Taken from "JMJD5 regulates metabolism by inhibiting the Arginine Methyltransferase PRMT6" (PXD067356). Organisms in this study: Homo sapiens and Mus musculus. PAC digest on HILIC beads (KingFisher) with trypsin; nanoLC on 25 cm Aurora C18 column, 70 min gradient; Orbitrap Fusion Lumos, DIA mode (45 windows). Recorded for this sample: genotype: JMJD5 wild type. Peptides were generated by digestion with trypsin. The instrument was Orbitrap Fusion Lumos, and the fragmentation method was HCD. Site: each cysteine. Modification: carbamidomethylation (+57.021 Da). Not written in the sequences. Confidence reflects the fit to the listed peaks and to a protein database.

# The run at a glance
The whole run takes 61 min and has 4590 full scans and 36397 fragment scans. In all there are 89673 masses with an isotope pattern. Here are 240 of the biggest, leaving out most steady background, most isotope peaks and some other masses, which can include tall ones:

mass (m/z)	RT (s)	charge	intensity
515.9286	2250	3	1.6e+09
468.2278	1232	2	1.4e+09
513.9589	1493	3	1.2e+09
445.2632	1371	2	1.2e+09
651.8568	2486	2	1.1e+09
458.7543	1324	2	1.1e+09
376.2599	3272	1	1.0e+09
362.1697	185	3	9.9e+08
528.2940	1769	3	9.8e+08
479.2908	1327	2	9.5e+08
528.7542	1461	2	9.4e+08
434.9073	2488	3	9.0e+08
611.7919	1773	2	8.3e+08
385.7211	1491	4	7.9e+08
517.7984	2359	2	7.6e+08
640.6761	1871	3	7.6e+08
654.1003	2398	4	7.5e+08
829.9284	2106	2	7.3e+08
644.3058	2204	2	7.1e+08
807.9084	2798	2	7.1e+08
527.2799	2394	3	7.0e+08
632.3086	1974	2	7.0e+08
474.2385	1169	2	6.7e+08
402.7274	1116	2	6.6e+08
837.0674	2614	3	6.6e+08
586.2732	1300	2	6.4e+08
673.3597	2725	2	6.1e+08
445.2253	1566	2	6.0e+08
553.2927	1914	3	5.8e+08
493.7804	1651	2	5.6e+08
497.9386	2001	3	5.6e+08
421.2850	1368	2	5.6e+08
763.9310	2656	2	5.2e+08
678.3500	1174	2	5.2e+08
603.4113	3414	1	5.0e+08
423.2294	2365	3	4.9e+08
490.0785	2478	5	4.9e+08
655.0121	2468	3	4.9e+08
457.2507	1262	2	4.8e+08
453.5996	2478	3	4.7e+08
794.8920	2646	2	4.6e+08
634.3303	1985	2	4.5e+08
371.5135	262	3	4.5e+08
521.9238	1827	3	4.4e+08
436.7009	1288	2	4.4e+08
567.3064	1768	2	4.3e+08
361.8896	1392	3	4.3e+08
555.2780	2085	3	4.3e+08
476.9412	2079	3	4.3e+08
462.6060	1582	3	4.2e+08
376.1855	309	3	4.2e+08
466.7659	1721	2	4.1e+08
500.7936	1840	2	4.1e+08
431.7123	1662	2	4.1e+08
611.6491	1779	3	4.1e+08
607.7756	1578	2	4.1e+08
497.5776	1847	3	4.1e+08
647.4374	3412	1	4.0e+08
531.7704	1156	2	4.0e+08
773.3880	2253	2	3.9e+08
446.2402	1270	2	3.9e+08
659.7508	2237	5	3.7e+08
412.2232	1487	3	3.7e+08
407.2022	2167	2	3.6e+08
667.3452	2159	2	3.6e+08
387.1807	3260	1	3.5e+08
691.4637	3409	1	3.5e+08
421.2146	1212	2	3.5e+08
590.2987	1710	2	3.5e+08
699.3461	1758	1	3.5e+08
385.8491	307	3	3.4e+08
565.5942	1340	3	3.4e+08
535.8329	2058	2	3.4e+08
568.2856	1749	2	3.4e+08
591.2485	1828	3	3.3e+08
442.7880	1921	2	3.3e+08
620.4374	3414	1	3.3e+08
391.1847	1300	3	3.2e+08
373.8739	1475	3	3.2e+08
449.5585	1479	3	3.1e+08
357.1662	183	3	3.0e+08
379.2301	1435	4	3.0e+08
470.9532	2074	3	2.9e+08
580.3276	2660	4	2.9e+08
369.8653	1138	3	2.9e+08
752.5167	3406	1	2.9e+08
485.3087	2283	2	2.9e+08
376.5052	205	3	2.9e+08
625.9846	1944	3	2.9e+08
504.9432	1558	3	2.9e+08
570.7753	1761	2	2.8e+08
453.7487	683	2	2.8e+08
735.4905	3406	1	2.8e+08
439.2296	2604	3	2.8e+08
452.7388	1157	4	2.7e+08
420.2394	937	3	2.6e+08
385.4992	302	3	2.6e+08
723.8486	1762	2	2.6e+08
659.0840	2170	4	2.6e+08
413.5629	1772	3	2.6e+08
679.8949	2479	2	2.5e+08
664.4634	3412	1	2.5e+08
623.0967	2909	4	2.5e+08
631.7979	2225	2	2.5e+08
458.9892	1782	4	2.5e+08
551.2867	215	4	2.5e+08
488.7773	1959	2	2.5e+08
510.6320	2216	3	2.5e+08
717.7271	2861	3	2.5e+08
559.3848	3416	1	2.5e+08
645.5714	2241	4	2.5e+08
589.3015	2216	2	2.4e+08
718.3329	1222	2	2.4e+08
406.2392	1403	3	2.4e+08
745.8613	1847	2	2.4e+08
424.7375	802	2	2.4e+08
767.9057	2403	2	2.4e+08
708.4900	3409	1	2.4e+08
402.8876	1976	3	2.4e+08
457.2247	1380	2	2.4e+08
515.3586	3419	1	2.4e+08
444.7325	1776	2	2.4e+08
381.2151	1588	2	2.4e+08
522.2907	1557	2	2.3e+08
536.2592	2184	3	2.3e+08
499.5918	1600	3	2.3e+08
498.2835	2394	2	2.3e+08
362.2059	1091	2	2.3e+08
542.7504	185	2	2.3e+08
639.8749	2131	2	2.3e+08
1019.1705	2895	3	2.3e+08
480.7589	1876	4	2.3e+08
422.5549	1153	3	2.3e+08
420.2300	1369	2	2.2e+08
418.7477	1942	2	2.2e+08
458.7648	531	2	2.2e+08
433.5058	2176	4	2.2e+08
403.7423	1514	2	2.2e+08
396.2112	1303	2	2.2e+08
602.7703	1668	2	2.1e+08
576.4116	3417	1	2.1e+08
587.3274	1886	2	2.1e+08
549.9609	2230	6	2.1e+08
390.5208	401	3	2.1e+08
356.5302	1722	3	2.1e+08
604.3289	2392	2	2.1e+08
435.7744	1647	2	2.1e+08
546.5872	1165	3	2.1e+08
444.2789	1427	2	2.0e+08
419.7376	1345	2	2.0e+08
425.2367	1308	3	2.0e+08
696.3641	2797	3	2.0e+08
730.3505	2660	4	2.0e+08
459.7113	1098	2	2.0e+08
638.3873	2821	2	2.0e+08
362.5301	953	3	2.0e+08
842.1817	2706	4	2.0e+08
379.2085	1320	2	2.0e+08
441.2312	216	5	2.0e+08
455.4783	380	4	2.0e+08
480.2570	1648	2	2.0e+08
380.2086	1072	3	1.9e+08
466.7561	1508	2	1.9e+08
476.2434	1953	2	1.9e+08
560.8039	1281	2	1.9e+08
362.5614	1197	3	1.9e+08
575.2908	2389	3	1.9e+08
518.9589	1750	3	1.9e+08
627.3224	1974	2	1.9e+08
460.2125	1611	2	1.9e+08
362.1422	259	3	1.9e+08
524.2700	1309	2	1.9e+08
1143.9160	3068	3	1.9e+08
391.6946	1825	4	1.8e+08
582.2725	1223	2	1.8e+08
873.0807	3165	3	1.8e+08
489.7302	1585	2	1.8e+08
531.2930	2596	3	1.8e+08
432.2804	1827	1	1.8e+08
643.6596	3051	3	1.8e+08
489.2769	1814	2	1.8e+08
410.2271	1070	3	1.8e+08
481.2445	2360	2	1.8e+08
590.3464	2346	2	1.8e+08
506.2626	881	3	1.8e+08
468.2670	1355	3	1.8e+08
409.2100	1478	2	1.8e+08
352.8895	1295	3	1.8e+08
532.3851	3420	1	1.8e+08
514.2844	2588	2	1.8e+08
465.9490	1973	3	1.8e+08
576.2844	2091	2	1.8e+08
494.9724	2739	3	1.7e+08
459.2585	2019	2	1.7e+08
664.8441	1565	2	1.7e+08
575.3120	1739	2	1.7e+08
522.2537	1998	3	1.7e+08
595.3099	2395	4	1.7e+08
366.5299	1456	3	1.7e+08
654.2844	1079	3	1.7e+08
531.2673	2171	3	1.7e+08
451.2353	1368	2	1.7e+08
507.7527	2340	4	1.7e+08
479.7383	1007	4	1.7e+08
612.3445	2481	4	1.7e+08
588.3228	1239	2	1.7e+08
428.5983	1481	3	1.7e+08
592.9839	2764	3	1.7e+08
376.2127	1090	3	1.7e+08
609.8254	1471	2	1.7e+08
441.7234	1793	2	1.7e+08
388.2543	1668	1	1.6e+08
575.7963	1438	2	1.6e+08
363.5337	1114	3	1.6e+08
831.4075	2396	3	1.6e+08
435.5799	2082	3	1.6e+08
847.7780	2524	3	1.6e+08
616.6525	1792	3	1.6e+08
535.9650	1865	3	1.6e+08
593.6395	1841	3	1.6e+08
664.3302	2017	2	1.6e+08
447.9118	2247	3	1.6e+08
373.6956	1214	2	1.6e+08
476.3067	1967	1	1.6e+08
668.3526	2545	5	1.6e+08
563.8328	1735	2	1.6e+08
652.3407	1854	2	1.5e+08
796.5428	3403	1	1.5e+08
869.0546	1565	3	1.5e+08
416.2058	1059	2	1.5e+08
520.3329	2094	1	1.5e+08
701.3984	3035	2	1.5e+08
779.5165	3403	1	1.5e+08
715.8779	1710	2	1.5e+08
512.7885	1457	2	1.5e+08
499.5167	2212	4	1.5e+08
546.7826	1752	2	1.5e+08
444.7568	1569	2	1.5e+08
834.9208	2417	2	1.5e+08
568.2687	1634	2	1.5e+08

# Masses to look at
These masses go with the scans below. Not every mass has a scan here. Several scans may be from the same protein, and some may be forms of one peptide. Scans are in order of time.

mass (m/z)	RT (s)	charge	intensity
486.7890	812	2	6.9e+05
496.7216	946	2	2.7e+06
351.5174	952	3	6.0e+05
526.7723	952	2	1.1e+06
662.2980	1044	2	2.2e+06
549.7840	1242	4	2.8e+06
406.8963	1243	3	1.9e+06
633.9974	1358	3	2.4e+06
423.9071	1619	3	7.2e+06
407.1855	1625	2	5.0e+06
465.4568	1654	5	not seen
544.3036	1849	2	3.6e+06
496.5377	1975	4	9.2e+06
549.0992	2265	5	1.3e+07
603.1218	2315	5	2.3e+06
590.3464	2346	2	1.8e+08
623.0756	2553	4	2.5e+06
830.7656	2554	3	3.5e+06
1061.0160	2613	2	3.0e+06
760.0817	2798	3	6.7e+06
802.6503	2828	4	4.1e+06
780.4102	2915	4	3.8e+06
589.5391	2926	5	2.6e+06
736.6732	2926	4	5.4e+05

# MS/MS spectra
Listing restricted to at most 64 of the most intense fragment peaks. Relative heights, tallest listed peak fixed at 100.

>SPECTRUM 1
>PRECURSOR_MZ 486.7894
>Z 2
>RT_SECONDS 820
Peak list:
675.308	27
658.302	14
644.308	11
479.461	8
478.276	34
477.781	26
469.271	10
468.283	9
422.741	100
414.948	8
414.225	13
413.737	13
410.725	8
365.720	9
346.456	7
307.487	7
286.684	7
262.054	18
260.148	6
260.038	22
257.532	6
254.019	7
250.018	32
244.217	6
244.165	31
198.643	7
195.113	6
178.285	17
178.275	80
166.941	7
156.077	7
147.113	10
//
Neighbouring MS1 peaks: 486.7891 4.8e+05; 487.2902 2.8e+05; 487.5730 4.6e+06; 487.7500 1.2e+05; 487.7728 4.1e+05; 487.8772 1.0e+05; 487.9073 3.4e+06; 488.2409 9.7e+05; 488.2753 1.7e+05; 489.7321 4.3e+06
Candidate peptides: no reliable match

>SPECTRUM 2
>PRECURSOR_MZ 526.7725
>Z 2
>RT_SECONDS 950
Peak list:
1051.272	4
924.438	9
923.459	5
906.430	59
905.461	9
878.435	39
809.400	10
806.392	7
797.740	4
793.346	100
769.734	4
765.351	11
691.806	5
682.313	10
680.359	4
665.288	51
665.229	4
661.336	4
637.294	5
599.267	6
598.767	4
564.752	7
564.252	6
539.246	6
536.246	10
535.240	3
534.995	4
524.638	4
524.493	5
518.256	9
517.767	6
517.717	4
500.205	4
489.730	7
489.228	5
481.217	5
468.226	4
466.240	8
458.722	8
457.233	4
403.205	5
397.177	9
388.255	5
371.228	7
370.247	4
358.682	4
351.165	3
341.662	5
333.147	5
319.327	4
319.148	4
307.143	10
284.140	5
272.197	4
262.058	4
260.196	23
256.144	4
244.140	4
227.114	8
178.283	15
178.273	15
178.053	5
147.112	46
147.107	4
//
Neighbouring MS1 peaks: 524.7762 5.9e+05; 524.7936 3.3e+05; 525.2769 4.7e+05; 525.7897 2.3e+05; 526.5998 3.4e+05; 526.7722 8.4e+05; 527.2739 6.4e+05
Candidate peptides:
* SREYEQLK, probability 0.99
Peaks accounted for:
| m/z | ion |
|---|---|
| 147.112 | y1 |
| 260.196 | y2 |
| 388.255 | y3 |
| 680.359 | y5 |
| 809.400 | y6 |
| 244.140 | b2 |
| 536.246 | b4 |
| 665.288 | b5 |
| 333.147 | b5^2 |
| 793.346 | b6 |
| 397.177 | b6^2 |
| 906.430 | b7 |
| 370.247 | y3-H2O |
| 371.228 | y3-NH3 |
| 227.114 | b2-NH3 |
| 637.294 | a5 |
| 765.351 | a6 |
| 878.435 | a7 |
| 517.767 | precursor-H2O^2 |
| 518.256 | precursor-NH3^2 |

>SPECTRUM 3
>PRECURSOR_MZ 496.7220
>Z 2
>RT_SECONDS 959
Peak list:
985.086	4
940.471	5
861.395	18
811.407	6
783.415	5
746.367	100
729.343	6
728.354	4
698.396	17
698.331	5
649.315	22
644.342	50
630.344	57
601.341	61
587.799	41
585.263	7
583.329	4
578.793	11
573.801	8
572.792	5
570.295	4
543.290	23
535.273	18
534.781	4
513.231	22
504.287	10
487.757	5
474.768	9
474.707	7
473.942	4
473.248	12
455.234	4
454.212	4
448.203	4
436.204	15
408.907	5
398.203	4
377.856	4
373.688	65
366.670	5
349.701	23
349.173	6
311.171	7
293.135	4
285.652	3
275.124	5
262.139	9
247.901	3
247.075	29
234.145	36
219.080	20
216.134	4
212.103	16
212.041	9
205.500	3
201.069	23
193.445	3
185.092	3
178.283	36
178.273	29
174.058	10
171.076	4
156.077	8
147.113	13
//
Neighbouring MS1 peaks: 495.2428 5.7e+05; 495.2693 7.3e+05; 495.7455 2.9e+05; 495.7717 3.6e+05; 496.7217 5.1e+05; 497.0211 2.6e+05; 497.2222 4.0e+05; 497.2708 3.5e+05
Candidate peptides:
* MDPNVSDSK, probability 0.99
Peaks accounted for:
| m/z | ion |
|---|---|
| 147.113 | y1 |
| 234.145 | y2 |
| 349.173 | y3 |
| 436.204 | y4 |
| 535.273 | y5 |
| 649.315 | y6 |
| 746.367 | y7 |
| 373.688 | y7^2 |
| 861.395 | y8 |
| 247.075 | b2 |
| 216.134 | y2-H2O |
| 728.354 | y7-H2O |
| 729.343 | y7-NH3 |
| 219.080 | a2 |
| 311.171 | internal-PNV |
| 398.203 | internal-PNVS |
| 513.231 | internal-PNVSD |

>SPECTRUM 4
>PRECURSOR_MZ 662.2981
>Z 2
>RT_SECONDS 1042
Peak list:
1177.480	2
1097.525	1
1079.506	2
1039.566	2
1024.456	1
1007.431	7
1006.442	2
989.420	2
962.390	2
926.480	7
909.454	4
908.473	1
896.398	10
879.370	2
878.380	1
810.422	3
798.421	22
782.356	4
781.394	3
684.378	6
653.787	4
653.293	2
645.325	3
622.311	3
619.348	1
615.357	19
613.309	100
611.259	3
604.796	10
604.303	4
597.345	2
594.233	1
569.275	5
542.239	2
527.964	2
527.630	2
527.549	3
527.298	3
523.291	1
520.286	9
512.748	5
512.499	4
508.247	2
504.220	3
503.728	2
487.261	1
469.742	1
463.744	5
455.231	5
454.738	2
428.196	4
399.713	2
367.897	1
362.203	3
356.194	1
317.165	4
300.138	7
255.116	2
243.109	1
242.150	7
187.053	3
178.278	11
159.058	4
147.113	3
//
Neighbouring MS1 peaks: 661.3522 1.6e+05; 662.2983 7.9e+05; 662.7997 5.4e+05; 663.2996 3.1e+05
Candidate peptides: no confident match

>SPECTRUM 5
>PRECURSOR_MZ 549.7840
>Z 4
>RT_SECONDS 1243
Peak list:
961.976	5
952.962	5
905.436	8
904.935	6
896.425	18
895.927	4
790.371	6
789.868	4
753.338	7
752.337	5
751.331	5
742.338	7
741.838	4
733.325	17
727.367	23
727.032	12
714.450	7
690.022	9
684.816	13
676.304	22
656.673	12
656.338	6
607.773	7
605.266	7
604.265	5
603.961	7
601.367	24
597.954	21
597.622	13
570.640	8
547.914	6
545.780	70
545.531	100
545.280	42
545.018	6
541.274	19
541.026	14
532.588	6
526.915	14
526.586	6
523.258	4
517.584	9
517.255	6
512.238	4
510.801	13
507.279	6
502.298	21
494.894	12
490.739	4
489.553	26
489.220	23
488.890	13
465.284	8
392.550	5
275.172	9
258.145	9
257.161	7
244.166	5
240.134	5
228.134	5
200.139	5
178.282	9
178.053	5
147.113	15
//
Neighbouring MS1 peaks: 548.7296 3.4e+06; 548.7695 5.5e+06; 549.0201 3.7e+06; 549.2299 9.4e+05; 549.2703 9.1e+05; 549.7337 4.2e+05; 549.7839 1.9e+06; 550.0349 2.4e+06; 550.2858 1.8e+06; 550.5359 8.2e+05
Candidate peptides:
* QTQEERSRSEHNLVNIQK, probability 0.99
Peaks accounted for:
| m/z | ion |
|---|---|
| 147.113 | y1 |
| 275.172 | y2 |
| 502.298 | y4 |
| 601.367 | y5 |
| 714.450 | y6 |
| 570.640 | y14^3 |
| 656.338 | y16^3 |
| 690.022 | y17^3 |
| 684.816 | b11^2 |
| 741.838 | b12^2 |
| 494.894 | b12^3 |
| 532.588 | b13^3 |
| 904.935 | b15^2 |
| 257.161 | y2-H2O |
| 258.145 | y2-NH3 |
| 607.773 | b10-NH3^2 |
| 676.304 | b11-NH3^2 |
| 733.325 | b12-NH3^2 |
| 789.868 | b13-NH3^2 |
| 895.927 | b15-H2O^2 |
| 896.425 | b15-NH3^2 |
| 952.962 | b16-NH3^2 |
| 545.280 | precursor-H2O^4 |
| 545.531 | precursor-NH3^4 |
| 200.139 | internal-NL-CO |
| 228.134 | internal-NL |
| 545.780 | precursor-NH3^4+i |
| 656.673 | y16^3+i |
| 742.338 | b12^2+i |
| 790.371 | b13-NH3^2+i |
| 905.436 | b15^2+i |

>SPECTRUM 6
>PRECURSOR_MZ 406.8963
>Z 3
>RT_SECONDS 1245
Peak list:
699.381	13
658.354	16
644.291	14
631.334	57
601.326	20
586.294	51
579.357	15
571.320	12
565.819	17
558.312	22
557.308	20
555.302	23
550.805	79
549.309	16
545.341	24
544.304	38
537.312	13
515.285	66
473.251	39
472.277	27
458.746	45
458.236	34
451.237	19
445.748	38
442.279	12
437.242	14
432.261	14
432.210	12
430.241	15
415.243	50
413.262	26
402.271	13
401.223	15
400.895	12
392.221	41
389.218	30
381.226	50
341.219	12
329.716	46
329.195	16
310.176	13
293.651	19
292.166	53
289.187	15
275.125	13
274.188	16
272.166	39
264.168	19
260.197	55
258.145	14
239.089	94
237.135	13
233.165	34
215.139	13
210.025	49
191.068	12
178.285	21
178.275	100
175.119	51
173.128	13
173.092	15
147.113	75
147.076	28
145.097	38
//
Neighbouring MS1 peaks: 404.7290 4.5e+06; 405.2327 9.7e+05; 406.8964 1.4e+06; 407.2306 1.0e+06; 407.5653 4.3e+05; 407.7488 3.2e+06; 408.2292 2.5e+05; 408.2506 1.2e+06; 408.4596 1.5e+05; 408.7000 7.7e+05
Candidate peptides:
* TAREISMRVR, probability 0.99
Peaks accounted for:
| m/z | ion |
|---|---|
| 175.119 | y1 |
| 274.188 | y2 |
| 381.226 | y6^2 |
| 445.748 | y7^2 |
| 173.092 | b2 |
| 329.195 | b3 |
| 458.236 | b4 |
| 571.320 | b5 |
| 658.354 | b6 |
| 473.251 | b8^2 |
| 413.262 | y3-NH3 |
| 544.304 | y4-NH3 |
| 631.334 | y5-NH3 |
| 515.285 | y8-NH3^2 |
| 550.805 | y9-NH3^2 |
| 145.097 | a2 |
| 430.241 | a4 |
| 400.895 | precursor-H2O^3 |
| 401.223 | precursor-NH3^3 |

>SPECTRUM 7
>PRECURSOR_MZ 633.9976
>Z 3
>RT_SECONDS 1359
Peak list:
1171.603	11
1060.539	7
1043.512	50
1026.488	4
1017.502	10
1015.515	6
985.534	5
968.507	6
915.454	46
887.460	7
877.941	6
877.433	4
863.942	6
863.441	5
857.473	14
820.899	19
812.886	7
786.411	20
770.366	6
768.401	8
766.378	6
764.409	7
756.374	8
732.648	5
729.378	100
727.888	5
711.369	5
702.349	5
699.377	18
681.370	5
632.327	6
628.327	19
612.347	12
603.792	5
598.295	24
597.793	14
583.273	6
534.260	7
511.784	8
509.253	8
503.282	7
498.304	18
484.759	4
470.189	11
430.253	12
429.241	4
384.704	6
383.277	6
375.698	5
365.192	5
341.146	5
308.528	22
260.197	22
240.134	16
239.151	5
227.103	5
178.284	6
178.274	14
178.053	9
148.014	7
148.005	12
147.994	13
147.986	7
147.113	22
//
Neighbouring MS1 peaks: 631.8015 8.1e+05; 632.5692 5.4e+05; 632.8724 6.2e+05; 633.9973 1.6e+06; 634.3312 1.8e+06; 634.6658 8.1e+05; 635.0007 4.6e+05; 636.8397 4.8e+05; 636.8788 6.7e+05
Candidate peptides:
* RIIDNSSEQKPENELK, probability 0.99
Peaks accounted for:
| m/z | ion |
|---|---|
| 147.113 | y1 |
| 260.197 | y2 |
| 503.282 | y4 |
| 632.327 | y5 |
| 729.378 | y6 |
| 365.192 | y6^2 |
| 857.473 | y7 |
| 429.241 | y7^2 |
| 985.534 | y8 |
| 383.277 | b3 |
| 498.304 | b4 |
| 612.347 | b5 |
| 699.377 | b6 |
| 786.411 | b7 |
| 915.454 | b8 |
| 1043.512 | b9 |
| 1171.603 | b10 |
| 756.374 | b13^2 |
| 820.899 | b14^2 |
| 877.433 | b15^2 |
| 711.369 | y6-H2O |
| 968.507 | y8-NH3 |
| 484.759 | y8-NH3^2 |
| 863.441 | y15-H2O^2 |
| 681.370 | b6-H2O |
| 768.401 | b7-H2O |
| 384.704 | b7-H2O^2 |
| 1026.488 | b9-NH3 |
| 887.460 | a8 |
| 1015.515 | a9 |
| 628.327 | precursor-NH3^3 |
| 227.103 | internal-PE |
| 341.146 | internal-PEN |
| 470.189 | internal-PENE |
| 583.273 | internal-PENEL |
| 863.942 | y15-H2O^2+i |
| 877.941 | b15^2+i |

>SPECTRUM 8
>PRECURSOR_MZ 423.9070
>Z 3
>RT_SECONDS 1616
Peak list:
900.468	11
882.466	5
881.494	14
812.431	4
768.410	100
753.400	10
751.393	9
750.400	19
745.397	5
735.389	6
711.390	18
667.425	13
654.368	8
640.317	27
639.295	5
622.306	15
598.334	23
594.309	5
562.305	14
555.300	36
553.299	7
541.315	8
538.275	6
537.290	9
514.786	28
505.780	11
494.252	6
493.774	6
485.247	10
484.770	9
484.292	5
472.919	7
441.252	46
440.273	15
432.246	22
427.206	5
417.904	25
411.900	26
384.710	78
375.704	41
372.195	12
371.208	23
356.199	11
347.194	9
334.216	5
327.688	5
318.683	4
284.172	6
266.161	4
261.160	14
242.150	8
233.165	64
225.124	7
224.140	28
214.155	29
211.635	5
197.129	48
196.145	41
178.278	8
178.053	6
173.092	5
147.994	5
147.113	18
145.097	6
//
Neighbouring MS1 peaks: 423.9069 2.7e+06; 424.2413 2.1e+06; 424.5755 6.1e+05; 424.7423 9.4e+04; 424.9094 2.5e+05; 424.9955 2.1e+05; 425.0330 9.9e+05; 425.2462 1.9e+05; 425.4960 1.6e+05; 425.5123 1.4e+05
Candidate peptides:
* QLFLGGVDRHK, probability 0.75
* QIFLGGVDRHK, probability 0.25
Fragments explained for the leading candidate:
| m/z | ion |
|---|---|
| 147.113 | y1 |
| 284.172 | y2 |
| 440.273 | y3 |
| 555.300 | y4 |
| 654.368 | y5 |
| 327.688 | y5^2 |
| 711.390 | y6 |
| 356.199 | y6^2 |
| 768.410 | y7 |
| 384.710 | y7^2 |
| 881.494 | y8 |
| 441.252 | y8^2 |
| 514.786 | y9^2 |
| 242.150 | b2 |
| 493.774 | b9^2 |
| 562.305 | b10^2 |
| 266.161 | y2-H2O |
| 537.290 | y4-H2O |
| 538.275 | y4-NH3 |
| 318.683 | y5-H2O^2 |
| 347.194 | y6-H2O^2 |
| 750.400 | y7-H2O |
| 375.704 | y7-H2O^2 |
| 432.246 | y8-H2O^2 |
| 505.780 | y9-H2O^2 |
| 224.140 | b2-H2O |
| 225.124 | b2-NH3 |
| 371.208 | b3-H2O |
| 372.195 | b3-NH3 |
| 484.292 | b4-H2O |
| 541.315 | b5-H2O |
| 598.334 | b6-H2O |
| 812.431 | b8-H2O |
| 484.770 | b9-H2O^2 |
| 553.299 | b10-H2O^2 |
| 214.155 | a2 |
| 417.904 | precursor-H2O^3 |
| 233.165 | internal-LF-CO |
| 261.160 | internal-LF |

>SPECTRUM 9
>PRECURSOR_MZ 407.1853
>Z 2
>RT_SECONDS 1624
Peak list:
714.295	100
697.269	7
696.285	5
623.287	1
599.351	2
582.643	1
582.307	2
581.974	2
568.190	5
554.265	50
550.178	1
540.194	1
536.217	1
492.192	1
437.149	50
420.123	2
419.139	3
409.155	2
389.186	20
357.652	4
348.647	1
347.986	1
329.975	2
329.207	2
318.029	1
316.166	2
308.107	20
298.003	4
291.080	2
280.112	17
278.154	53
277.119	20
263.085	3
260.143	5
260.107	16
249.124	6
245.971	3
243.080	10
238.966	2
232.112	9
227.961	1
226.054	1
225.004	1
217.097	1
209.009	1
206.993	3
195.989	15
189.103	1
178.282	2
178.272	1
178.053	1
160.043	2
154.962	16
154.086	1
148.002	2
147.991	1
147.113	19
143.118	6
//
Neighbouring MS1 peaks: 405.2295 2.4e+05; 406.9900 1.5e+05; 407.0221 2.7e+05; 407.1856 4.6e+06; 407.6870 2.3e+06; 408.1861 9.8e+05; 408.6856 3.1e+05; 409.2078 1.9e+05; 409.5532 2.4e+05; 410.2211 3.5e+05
Candidate peptides: unidentified

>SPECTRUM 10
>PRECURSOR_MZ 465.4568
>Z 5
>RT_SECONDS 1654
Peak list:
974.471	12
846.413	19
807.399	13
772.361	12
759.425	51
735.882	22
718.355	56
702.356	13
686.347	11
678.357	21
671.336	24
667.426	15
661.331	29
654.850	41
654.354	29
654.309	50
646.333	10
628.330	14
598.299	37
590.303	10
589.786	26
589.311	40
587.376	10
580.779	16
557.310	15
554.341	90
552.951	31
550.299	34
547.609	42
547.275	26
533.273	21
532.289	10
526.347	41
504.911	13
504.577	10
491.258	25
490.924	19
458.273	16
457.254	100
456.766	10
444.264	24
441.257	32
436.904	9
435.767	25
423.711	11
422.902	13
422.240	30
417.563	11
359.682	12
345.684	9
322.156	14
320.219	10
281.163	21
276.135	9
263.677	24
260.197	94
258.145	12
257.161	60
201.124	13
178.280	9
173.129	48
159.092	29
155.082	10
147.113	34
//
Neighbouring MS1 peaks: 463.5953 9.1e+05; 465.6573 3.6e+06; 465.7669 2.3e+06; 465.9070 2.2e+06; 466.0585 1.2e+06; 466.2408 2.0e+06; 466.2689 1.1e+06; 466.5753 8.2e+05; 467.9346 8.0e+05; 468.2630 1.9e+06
Candidate peptides:
* IRGNLLWYGHQDSPQVRRK, probability 0.99
Peaks accounted for:
| m/z | ion |
|---|---|
| 147.113 | y1 |
| 435.767 | y7^2 |
| 557.310 | y9^2 |
| 417.563 | y10^3 |
| 654.354 | y11^2 |
| 735.882 | y12^2 |
| 490.924 | y12^3 |
| 552.951 | y13^3 |
| 441.257 | b4 |
| 554.341 | b5 |
| 667.426 | b6 |
| 526.347 | a5 |
| 159.092 | imm(W) |
| 491.258 | y12^3+i |
| 654.850 | y11^2+i |

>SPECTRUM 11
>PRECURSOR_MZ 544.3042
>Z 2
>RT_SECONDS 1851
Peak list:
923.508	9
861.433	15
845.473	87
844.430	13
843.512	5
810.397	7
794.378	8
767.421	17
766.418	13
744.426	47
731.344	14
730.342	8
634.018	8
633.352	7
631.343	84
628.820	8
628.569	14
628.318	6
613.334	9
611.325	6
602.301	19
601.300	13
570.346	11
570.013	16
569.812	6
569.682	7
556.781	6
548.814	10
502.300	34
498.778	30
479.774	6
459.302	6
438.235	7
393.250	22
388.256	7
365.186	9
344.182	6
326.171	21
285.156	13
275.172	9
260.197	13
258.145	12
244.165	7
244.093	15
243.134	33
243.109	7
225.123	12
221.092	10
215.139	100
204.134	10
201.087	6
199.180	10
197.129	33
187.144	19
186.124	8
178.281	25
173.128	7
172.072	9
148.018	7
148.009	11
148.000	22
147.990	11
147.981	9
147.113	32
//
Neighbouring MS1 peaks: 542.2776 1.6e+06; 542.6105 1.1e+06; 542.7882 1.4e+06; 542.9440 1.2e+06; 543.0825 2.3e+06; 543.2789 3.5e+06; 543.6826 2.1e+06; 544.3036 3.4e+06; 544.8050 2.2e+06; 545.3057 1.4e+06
Candidate peptides:
* ELTLENQIK, probability 0.99
Peaks accounted for:
| m/z | ion |
|---|---|
| 147.113 | y1 |
| 260.197 | y2 |
| 388.256 | y3 |
| 502.300 | y4 |
| 631.343 | y5 |
| 744.426 | y6 |
| 845.473 | y7 |
| 243.134 | b2 |
| 344.182 | b3 |
| 613.334 | y5-H2O |
| 225.123 | b2-H2O |
| 326.171 | b3-H2O |
| 810.397 | b7-H2O |
| 215.139 | a2 |
| 243.109 | internal-NQ |
| 244.093 | internal-EN |

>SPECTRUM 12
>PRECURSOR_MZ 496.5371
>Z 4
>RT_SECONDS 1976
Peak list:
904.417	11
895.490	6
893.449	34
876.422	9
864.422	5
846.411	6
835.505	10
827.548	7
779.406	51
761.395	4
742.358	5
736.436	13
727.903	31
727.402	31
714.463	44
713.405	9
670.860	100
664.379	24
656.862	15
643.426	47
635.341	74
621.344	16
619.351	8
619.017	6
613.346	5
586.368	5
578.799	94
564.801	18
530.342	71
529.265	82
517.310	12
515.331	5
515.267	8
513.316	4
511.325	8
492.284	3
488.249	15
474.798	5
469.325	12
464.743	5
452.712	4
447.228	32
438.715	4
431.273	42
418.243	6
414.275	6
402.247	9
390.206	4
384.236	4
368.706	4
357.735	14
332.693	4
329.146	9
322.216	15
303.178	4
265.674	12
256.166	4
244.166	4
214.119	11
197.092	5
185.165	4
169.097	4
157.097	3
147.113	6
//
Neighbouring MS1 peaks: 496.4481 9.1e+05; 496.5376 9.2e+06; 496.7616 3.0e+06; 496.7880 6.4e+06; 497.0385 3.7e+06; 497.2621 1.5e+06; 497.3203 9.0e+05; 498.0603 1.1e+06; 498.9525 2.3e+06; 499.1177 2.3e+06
Candidate peptides:
* TRLCRSPGEVLALVQRK, probability 0.99
Peaks accounted for:
| m/z | ion |
|---|---|
| 147.113 | y1 |
| 431.273 | y3 |
| 530.342 | y4 |
| 265.674 | y4^2 |
| 643.426 | y5 |
| 322.216 | y5^2 |
| 714.463 | y6 |
| 357.735 | y6^2 |
| 827.548 | y7 |
| 414.275 | y7^2 |
| 464.743 | b8^2 |
| 529.265 | b9^2 |
| 578.799 | b10^2 |
| 635.341 | b11^2 |
| 670.860 | b12^2 |
| 727.402 | b13^2 |
| 513.316 | y4-NH3 |
| 492.284 | precursor-NH3^4 |
| 384.236 | internal-VQR |
| 727.903 | b13^2+i |

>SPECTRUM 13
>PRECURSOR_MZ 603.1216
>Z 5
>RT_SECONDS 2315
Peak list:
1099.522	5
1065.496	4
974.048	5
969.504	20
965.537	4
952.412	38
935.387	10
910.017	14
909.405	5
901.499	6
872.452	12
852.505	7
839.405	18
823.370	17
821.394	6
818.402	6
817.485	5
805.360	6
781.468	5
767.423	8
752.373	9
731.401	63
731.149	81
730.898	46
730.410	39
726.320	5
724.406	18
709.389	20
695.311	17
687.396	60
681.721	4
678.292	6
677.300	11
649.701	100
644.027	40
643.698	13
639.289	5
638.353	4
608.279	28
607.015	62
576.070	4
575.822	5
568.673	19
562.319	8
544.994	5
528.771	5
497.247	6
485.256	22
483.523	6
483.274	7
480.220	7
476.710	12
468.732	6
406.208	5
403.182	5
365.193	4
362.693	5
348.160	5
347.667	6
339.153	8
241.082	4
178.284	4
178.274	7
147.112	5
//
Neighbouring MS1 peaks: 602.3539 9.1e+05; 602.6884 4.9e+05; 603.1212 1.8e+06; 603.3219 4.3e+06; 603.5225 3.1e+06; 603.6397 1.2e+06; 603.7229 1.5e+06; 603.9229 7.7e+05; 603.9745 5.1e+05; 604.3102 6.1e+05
Candidate peptides:
* [+43.0058]-ALHDQSQELQDAAGHRQLLLRELQAK, probability 0.35
Peaks accounted for:
| m/z | ion |
|---|---|
| 147.112 | y1 |
| 781.468 | y13^2 |
| 544.994 | y14^3 |
| 852.505 | y15^2 |
| 568.673 | y15^3 |
| 910.017 | y16^2 |
| 607.015 | y16^3 |
| 974.048 | y17^2 |
| 649.701 | y17^3 |
| 687.396 | y18^3 |
| 730.410 | y19^3 |
| 365.193 | b3 |
| 480.220 | b4 |
| 608.279 | b5 |
| 695.311 | b6 |
| 348.160 | b6^2 |
| 823.370 | b7 |
| 952.412 | b8 |
| 476.710 | b8^2 |
| 1065.496 | b9 |
| 901.499 | y16-NH3^2 |
| 965.537 | y17-NH3^2 |
| 677.300 | b6-H2O |
| 339.153 | b6-H2O^2 |
| 805.360 | b7-H2O |
| 403.182 | b7-H2O^2 |
| 935.387 | b8-NH3 |

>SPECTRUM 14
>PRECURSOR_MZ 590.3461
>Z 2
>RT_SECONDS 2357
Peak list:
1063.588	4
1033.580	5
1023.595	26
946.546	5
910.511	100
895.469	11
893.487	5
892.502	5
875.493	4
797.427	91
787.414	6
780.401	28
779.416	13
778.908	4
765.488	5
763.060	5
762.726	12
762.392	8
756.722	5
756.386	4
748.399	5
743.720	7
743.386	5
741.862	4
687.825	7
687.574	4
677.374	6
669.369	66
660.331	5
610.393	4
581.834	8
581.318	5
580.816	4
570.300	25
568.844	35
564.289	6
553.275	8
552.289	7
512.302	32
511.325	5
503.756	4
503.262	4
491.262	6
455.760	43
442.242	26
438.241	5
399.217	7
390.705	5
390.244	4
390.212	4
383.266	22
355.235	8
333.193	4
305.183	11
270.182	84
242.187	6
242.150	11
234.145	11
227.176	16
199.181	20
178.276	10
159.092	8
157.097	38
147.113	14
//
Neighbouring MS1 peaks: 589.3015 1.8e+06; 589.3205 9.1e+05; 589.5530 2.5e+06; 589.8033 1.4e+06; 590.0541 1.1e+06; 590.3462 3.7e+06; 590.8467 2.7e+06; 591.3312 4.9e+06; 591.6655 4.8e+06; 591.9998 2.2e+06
Candidate peptides: unassigned

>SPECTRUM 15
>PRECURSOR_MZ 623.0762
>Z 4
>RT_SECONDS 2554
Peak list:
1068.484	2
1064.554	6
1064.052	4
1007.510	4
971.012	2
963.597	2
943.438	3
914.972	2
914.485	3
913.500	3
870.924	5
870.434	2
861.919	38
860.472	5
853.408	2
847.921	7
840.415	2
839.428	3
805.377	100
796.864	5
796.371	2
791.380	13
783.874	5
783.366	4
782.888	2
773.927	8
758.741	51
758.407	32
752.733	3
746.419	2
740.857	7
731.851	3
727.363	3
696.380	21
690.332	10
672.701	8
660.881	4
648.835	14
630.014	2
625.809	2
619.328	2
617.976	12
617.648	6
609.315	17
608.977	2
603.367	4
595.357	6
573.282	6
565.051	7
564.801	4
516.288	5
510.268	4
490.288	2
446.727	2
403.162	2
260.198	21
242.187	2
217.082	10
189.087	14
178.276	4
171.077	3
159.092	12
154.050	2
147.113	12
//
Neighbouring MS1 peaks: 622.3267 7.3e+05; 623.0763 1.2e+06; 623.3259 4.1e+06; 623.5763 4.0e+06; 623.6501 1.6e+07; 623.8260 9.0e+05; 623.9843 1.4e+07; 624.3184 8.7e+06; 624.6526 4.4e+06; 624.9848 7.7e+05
Candidate peptides:
* SEWAQRANPEDLEFIRSTVLK, probability 0.99
Peaks accounted for:
| m/z | ion |
|---|---|
| 147.113 | y1 |
| 260.198 | y2 |
| 963.597 | y8 |
| 603.367 | y10^2 |
| 660.881 | y11^2 |
| 773.927 | y13^2 |
| 516.288 | y13^3 |
| 630.014 | y16^3 |
| 672.701 | y17^3 |
| 696.380 | y18^3 |
| 758.407 | y19^3 |
| 217.082 | b2 |
| 403.162 | b3 |
| 943.438 | b8 |
| 242.187 | y2-H2O |
| 189.087 | a2 |
| 159.092 | imm(W) |
| 758.741 | y19^3+i |

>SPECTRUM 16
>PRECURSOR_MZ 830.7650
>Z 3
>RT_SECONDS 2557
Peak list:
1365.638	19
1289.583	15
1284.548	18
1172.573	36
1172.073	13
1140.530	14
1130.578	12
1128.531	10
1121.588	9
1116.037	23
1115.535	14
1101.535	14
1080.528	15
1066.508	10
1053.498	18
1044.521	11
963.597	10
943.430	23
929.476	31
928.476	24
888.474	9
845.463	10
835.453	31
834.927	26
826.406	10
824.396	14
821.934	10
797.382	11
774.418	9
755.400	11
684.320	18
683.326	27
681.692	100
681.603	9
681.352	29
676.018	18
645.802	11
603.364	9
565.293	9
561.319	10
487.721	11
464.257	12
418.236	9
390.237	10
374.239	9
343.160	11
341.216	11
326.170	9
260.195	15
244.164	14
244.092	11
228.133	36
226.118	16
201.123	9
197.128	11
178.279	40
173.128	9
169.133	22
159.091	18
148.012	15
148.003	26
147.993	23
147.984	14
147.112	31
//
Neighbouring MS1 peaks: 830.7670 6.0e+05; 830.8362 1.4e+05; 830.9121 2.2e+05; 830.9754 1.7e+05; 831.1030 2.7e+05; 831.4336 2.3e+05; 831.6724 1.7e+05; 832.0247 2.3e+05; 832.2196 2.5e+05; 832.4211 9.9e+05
Candidate peptides:
* SEWAQRANPEDLEFIRSTVLK picked at isotope +1, probability 0.75
Peaks accounted for:
| m/z | ion |
|---|---|
| 147.112 | y1 |
| 260.195 | y2 |
| 963.597 | y8 |
| 603.364 | y10^2 |
| 943.430 | b8 |
| 1284.548 | b11 |
| 1115.535 | b19^2 |
| 1172.073 | b20^2 |
| 821.934 | y14-H2O^2 |
| 159.091 | imm(W) |
| 1116.037 | b19^2+i |
| 1172.573 | b20^2+i |

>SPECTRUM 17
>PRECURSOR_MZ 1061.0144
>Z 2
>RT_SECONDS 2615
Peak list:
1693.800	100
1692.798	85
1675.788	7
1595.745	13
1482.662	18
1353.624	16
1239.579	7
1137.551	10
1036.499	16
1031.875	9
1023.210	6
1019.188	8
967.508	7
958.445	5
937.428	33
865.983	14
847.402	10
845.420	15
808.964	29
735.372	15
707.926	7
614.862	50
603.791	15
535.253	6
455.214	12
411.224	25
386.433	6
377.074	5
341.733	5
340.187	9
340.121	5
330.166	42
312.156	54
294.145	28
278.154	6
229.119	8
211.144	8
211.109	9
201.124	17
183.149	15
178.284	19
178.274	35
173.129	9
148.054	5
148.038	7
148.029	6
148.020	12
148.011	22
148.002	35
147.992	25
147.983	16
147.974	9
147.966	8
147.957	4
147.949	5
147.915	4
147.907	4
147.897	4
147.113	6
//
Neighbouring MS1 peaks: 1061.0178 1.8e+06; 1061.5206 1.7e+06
Candidate peptides:
* EVTVPLEDTTVSDSLEQMK, probability 0.99
Peaks accounted for:
| m/z | ion |
|---|---|
| 147.113 | y1 |
| 278.154 | y2 |
| 535.253 | y4 |
| 735.372 | y6 |
| 937.428 | y8 |
| 1036.499 | y9 |
| 1137.551 | y10 |
| 1353.624 | y12 |
| 1482.662 | y13 |
| 1595.745 | y14 |
| 1692.798 | y15 |
| 229.119 | b2 |
| 330.166 | b3 |
| 1675.788 | y15-NH3 |
| 211.109 | b2-H2O |
| 312.156 | b3-H2O |
| 411.224 | b4-H2O |
| 201.124 | a2 |
| 340.187 | internal-PLE |
| 455.214 | internal-PLED |
| 1693.800 | y15+i |

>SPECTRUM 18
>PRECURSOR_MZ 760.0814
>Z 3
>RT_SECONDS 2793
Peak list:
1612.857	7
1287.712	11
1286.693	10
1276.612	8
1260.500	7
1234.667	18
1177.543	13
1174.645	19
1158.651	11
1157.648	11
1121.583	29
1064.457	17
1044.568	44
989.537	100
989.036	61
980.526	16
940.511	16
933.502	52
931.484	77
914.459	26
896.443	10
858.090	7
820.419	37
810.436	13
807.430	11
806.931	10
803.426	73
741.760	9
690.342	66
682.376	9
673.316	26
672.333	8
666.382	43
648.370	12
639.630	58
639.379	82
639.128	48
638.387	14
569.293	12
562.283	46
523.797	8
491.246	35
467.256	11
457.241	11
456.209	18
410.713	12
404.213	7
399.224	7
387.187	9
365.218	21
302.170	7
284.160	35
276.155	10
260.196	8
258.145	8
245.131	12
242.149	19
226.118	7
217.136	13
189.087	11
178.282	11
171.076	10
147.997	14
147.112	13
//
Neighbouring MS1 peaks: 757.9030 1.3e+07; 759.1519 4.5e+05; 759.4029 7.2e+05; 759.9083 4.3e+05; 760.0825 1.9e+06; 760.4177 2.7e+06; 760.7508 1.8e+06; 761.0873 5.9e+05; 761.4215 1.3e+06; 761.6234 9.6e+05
Candidate peptides:
* TSLPPGLPTQELLQIQASQEK, probability 0.99
Peaks accounted for:
| m/z | ion |
|---|---|
| 147.112 | y1 |
| 276.155 | y2 |
| 404.213 | y3 |
| 491.246 | y4 |
| 562.283 | y5 |
| 690.342 | y6 |
| 803.426 | y7 |
| 931.484 | y8 |
| 1044.568 | y9 |
| 1157.648 | y10 |
| 1286.693 | y11 |
| 1612.857 | y14 |
| 806.931 | y14^2 |
| 940.511 | y17^2 |
| 989.036 | y18^2 |
| 189.087 | b2 |
| 302.170 | b3 |
| 399.224 | b4 |
| 666.382 | b7 |
| 1121.583 | b11 |
| 1234.667 | b12 |
| 258.145 | y2-H2O |
| 387.187 | y3-NH3 |
| 672.333 | y6-H2O |
| 673.316 | y6-NH3 |
| 914.459 | y8-NH3 |
| 457.241 | y8-H2O^2 |
| 980.526 | y18-NH3^2 |
| 171.076 | b2-H2O |
| 284.160 | b3-H2O |
| 648.370 | b7-H2O |
| 638.387 | a7 |
| 242.149 | internal-LQ |
| 365.218 | internal-LPPG |
| 456.209 | internal-PTQE |
| 569.293 | internal-PTQEL |
| 682.376 | internal-PTQELL |
| 807.430 | y14^2+i |
| 989.537 | y18^2+i |
| 1158.651 | y10+i |

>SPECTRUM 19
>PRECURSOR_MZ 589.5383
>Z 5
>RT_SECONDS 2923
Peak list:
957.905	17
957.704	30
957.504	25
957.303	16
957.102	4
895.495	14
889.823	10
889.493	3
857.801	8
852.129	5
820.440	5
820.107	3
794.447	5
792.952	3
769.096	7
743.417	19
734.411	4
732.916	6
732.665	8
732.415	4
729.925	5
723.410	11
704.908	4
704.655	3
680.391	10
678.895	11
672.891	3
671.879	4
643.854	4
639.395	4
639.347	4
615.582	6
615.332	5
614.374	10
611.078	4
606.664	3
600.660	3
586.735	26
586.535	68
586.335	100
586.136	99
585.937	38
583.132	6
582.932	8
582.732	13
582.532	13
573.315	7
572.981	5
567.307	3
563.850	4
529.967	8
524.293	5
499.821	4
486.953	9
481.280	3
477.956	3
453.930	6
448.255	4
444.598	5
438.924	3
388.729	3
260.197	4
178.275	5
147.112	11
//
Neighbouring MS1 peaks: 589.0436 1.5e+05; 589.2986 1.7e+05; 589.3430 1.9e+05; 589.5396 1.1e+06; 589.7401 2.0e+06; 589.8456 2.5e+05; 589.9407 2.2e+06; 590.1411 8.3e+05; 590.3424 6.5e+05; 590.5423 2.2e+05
Candidate peptides:
* QQRILHWRQLVEETQEQVRLLIK, probability 0.99
Peaks accounted for:
| m/z | ion |
|---|---|
| 147.112 | y1 |
| 260.197 | y2 |
| 499.821 | y8^2 |
| 563.850 | y9^2 |
| 614.374 | y10^2 |
| 678.895 | y11^2 |
| 743.417 | y12^2 |
| 792.952 | y13^2 |
| 723.410 | y17^3 |
| 769.096 | y18^3 |
| 639.395 | b5 |
| 388.729 | b6^2 |
| 680.391 | b10^2 |
| 453.930 | b10^3 |
| 729.925 | b11^2 |
| 486.953 | b11^3 |
| 794.447 | b12^2 |
| 529.967 | b12^3 |
| 572.981 | b13^3 |
| 606.664 | b14^3 |
| 820.107 | b19^3 |
| 857.801 | b20^3 |
| 895.495 | b21^3 |
| 734.411 | y12-H2O^2 |
| 615.332 | b9-NH3^2 |
| 671.879 | b10-NH3^2 |
| 585.937 | precursor-H2O^5 |
| 586.136 | precursor-NH3^5 |
| 573.315 | b13^3+i |
| 586.335 | precursor-NH3^5+i |
| 586.535 | precursor-NH3^5+2i |
| 586.735 | precursor-NH3^5+3i |
| 820.440 | b19^3+i |

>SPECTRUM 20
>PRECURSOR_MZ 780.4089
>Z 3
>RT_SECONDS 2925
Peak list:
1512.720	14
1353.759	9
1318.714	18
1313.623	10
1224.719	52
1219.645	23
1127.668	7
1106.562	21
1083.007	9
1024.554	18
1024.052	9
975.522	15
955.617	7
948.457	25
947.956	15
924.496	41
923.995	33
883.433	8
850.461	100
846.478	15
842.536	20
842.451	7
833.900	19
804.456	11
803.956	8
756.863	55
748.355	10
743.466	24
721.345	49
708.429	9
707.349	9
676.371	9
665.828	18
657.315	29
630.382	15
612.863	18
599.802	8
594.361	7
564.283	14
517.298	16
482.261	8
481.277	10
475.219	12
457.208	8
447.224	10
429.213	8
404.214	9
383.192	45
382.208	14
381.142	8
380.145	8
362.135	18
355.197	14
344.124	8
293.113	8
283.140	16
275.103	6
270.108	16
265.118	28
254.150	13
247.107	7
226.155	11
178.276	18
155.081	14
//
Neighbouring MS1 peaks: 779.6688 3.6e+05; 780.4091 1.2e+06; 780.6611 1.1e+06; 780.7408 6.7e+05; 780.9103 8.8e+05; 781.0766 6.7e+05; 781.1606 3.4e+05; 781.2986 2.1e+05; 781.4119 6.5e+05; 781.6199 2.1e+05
Candidate peptides:
* EYSLFPGQVVIMEGINTTGRK, probability 0.99
Peaks accounted for:
| m/z | ion |
|---|---|
| 676.371 | y6 |
| 846.478 | y8 |
| 975.522 | y9 |
| 1106.562 | y10 |
| 1219.645 | y11 |
| 1318.714 | y12 |
| 850.461 | y16^2 |
| 923.995 | y17^2 |
| 1024.052 | y19^2 |
| 293.113 | b2 |
| 380.145 | b3 |
| 275.103 | b2-H2O |
| 362.135 | b3-H2O |
| 475.219 | b4-H2O |
| 265.118 | a2 |
| 283.140 | internal-PGQ |
| 382.208 | internal-PGQV |
| 481.277 | internal-PGQVV |
| 594.361 | internal-PGQVVI |
| 924.496 | y17^2+i |
| 1024.554 | y19^2+i |
Probable co-eluting peptide: HGQRITFTGEADQAPGVEPGDIVLLLQEK, charge 4, m/z 780.41; its peaks: y3 404.214, y4 517.298, y5 630.382, y6 743.466, y7 842.536, y8 955.617, y10 1127.668, y11 1224.719, b12 1313.623, y12 1353.759, b14 1512.720

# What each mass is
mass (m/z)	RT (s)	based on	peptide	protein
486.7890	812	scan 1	unknown	-
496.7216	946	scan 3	MDPNVSDSK	JMJD1C
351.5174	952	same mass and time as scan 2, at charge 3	SREYEQLK	TBC1D25
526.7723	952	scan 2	SREYEQLK	TBC1D25
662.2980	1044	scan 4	unknown	-
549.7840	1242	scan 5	QTQEERSRSEHNLVNIQK	SGF29
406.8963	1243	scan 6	TAREISMRVR	PDZD11
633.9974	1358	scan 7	RIIDNSSEQKPENELK	JMJD1C
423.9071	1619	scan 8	QLFLGGVDRHK (I or L uncertain)	SLC25A4
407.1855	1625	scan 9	unknown	-
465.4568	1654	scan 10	IRGNLLWYGHQDSPQVRRK	HAUS5
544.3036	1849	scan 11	ELTLENQIK	JMJD1C
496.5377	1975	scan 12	TRLCRSPGEVLALVQRK	HAUS5
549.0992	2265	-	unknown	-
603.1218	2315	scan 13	[+43.0058]-ALHDQSQELQDAAGHRQLLLRELQAK (only a guess)	HAUS5, if the peptide is right
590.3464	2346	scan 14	unknown	-
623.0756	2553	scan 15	SEWAQRANPEDLEFIRSTVLK	TBC1D25
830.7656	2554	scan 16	SEWAQRANPEDLEFIRSTVLK picked at isotope +1 (uncertain)	TBC1D25, if the peptide is right
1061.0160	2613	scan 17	EVTVPLEDTTVSDSLEQMK	TSHZ3
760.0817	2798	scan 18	TSLPPGLPTQELLQIQASQEK	HAUS5
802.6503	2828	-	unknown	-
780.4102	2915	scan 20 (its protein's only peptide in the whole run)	EYSLFPGQVVIMEGINTTGRK	POLA2 (rests on one peptide)
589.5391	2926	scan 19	QQRILHWRQLVEETQEQVRLLIK	HAUS5
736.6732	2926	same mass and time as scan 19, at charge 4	QQRILHWRQLVEETQEQVRLLIK	HAUS5

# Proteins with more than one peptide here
- Scans 2 and 15: 2 peptides of TBC1 domain family member 25 (TBC1D25, Q3MII6). These scans cover residues 262-290 of its 688 residues. Scan 16 may belong here too.
- Scans 3, 7 and 11: 3 peptides of Probable JmjC domain-containing histone demethylation protein 2C (JMJD1C, Q15652). These scans cover residues 387-402, 537-545 and 2029-2037 of its 2540 residues.
- Scans 10, 12, 18 and 19: 4 peptides of HAUS augmin-like complex subunit 5 (HAUS5, O94927). These scans cover residues 59-77, 383-405, 412-428 and 541-561 of its 633 residues. Scan 13 may belong here too.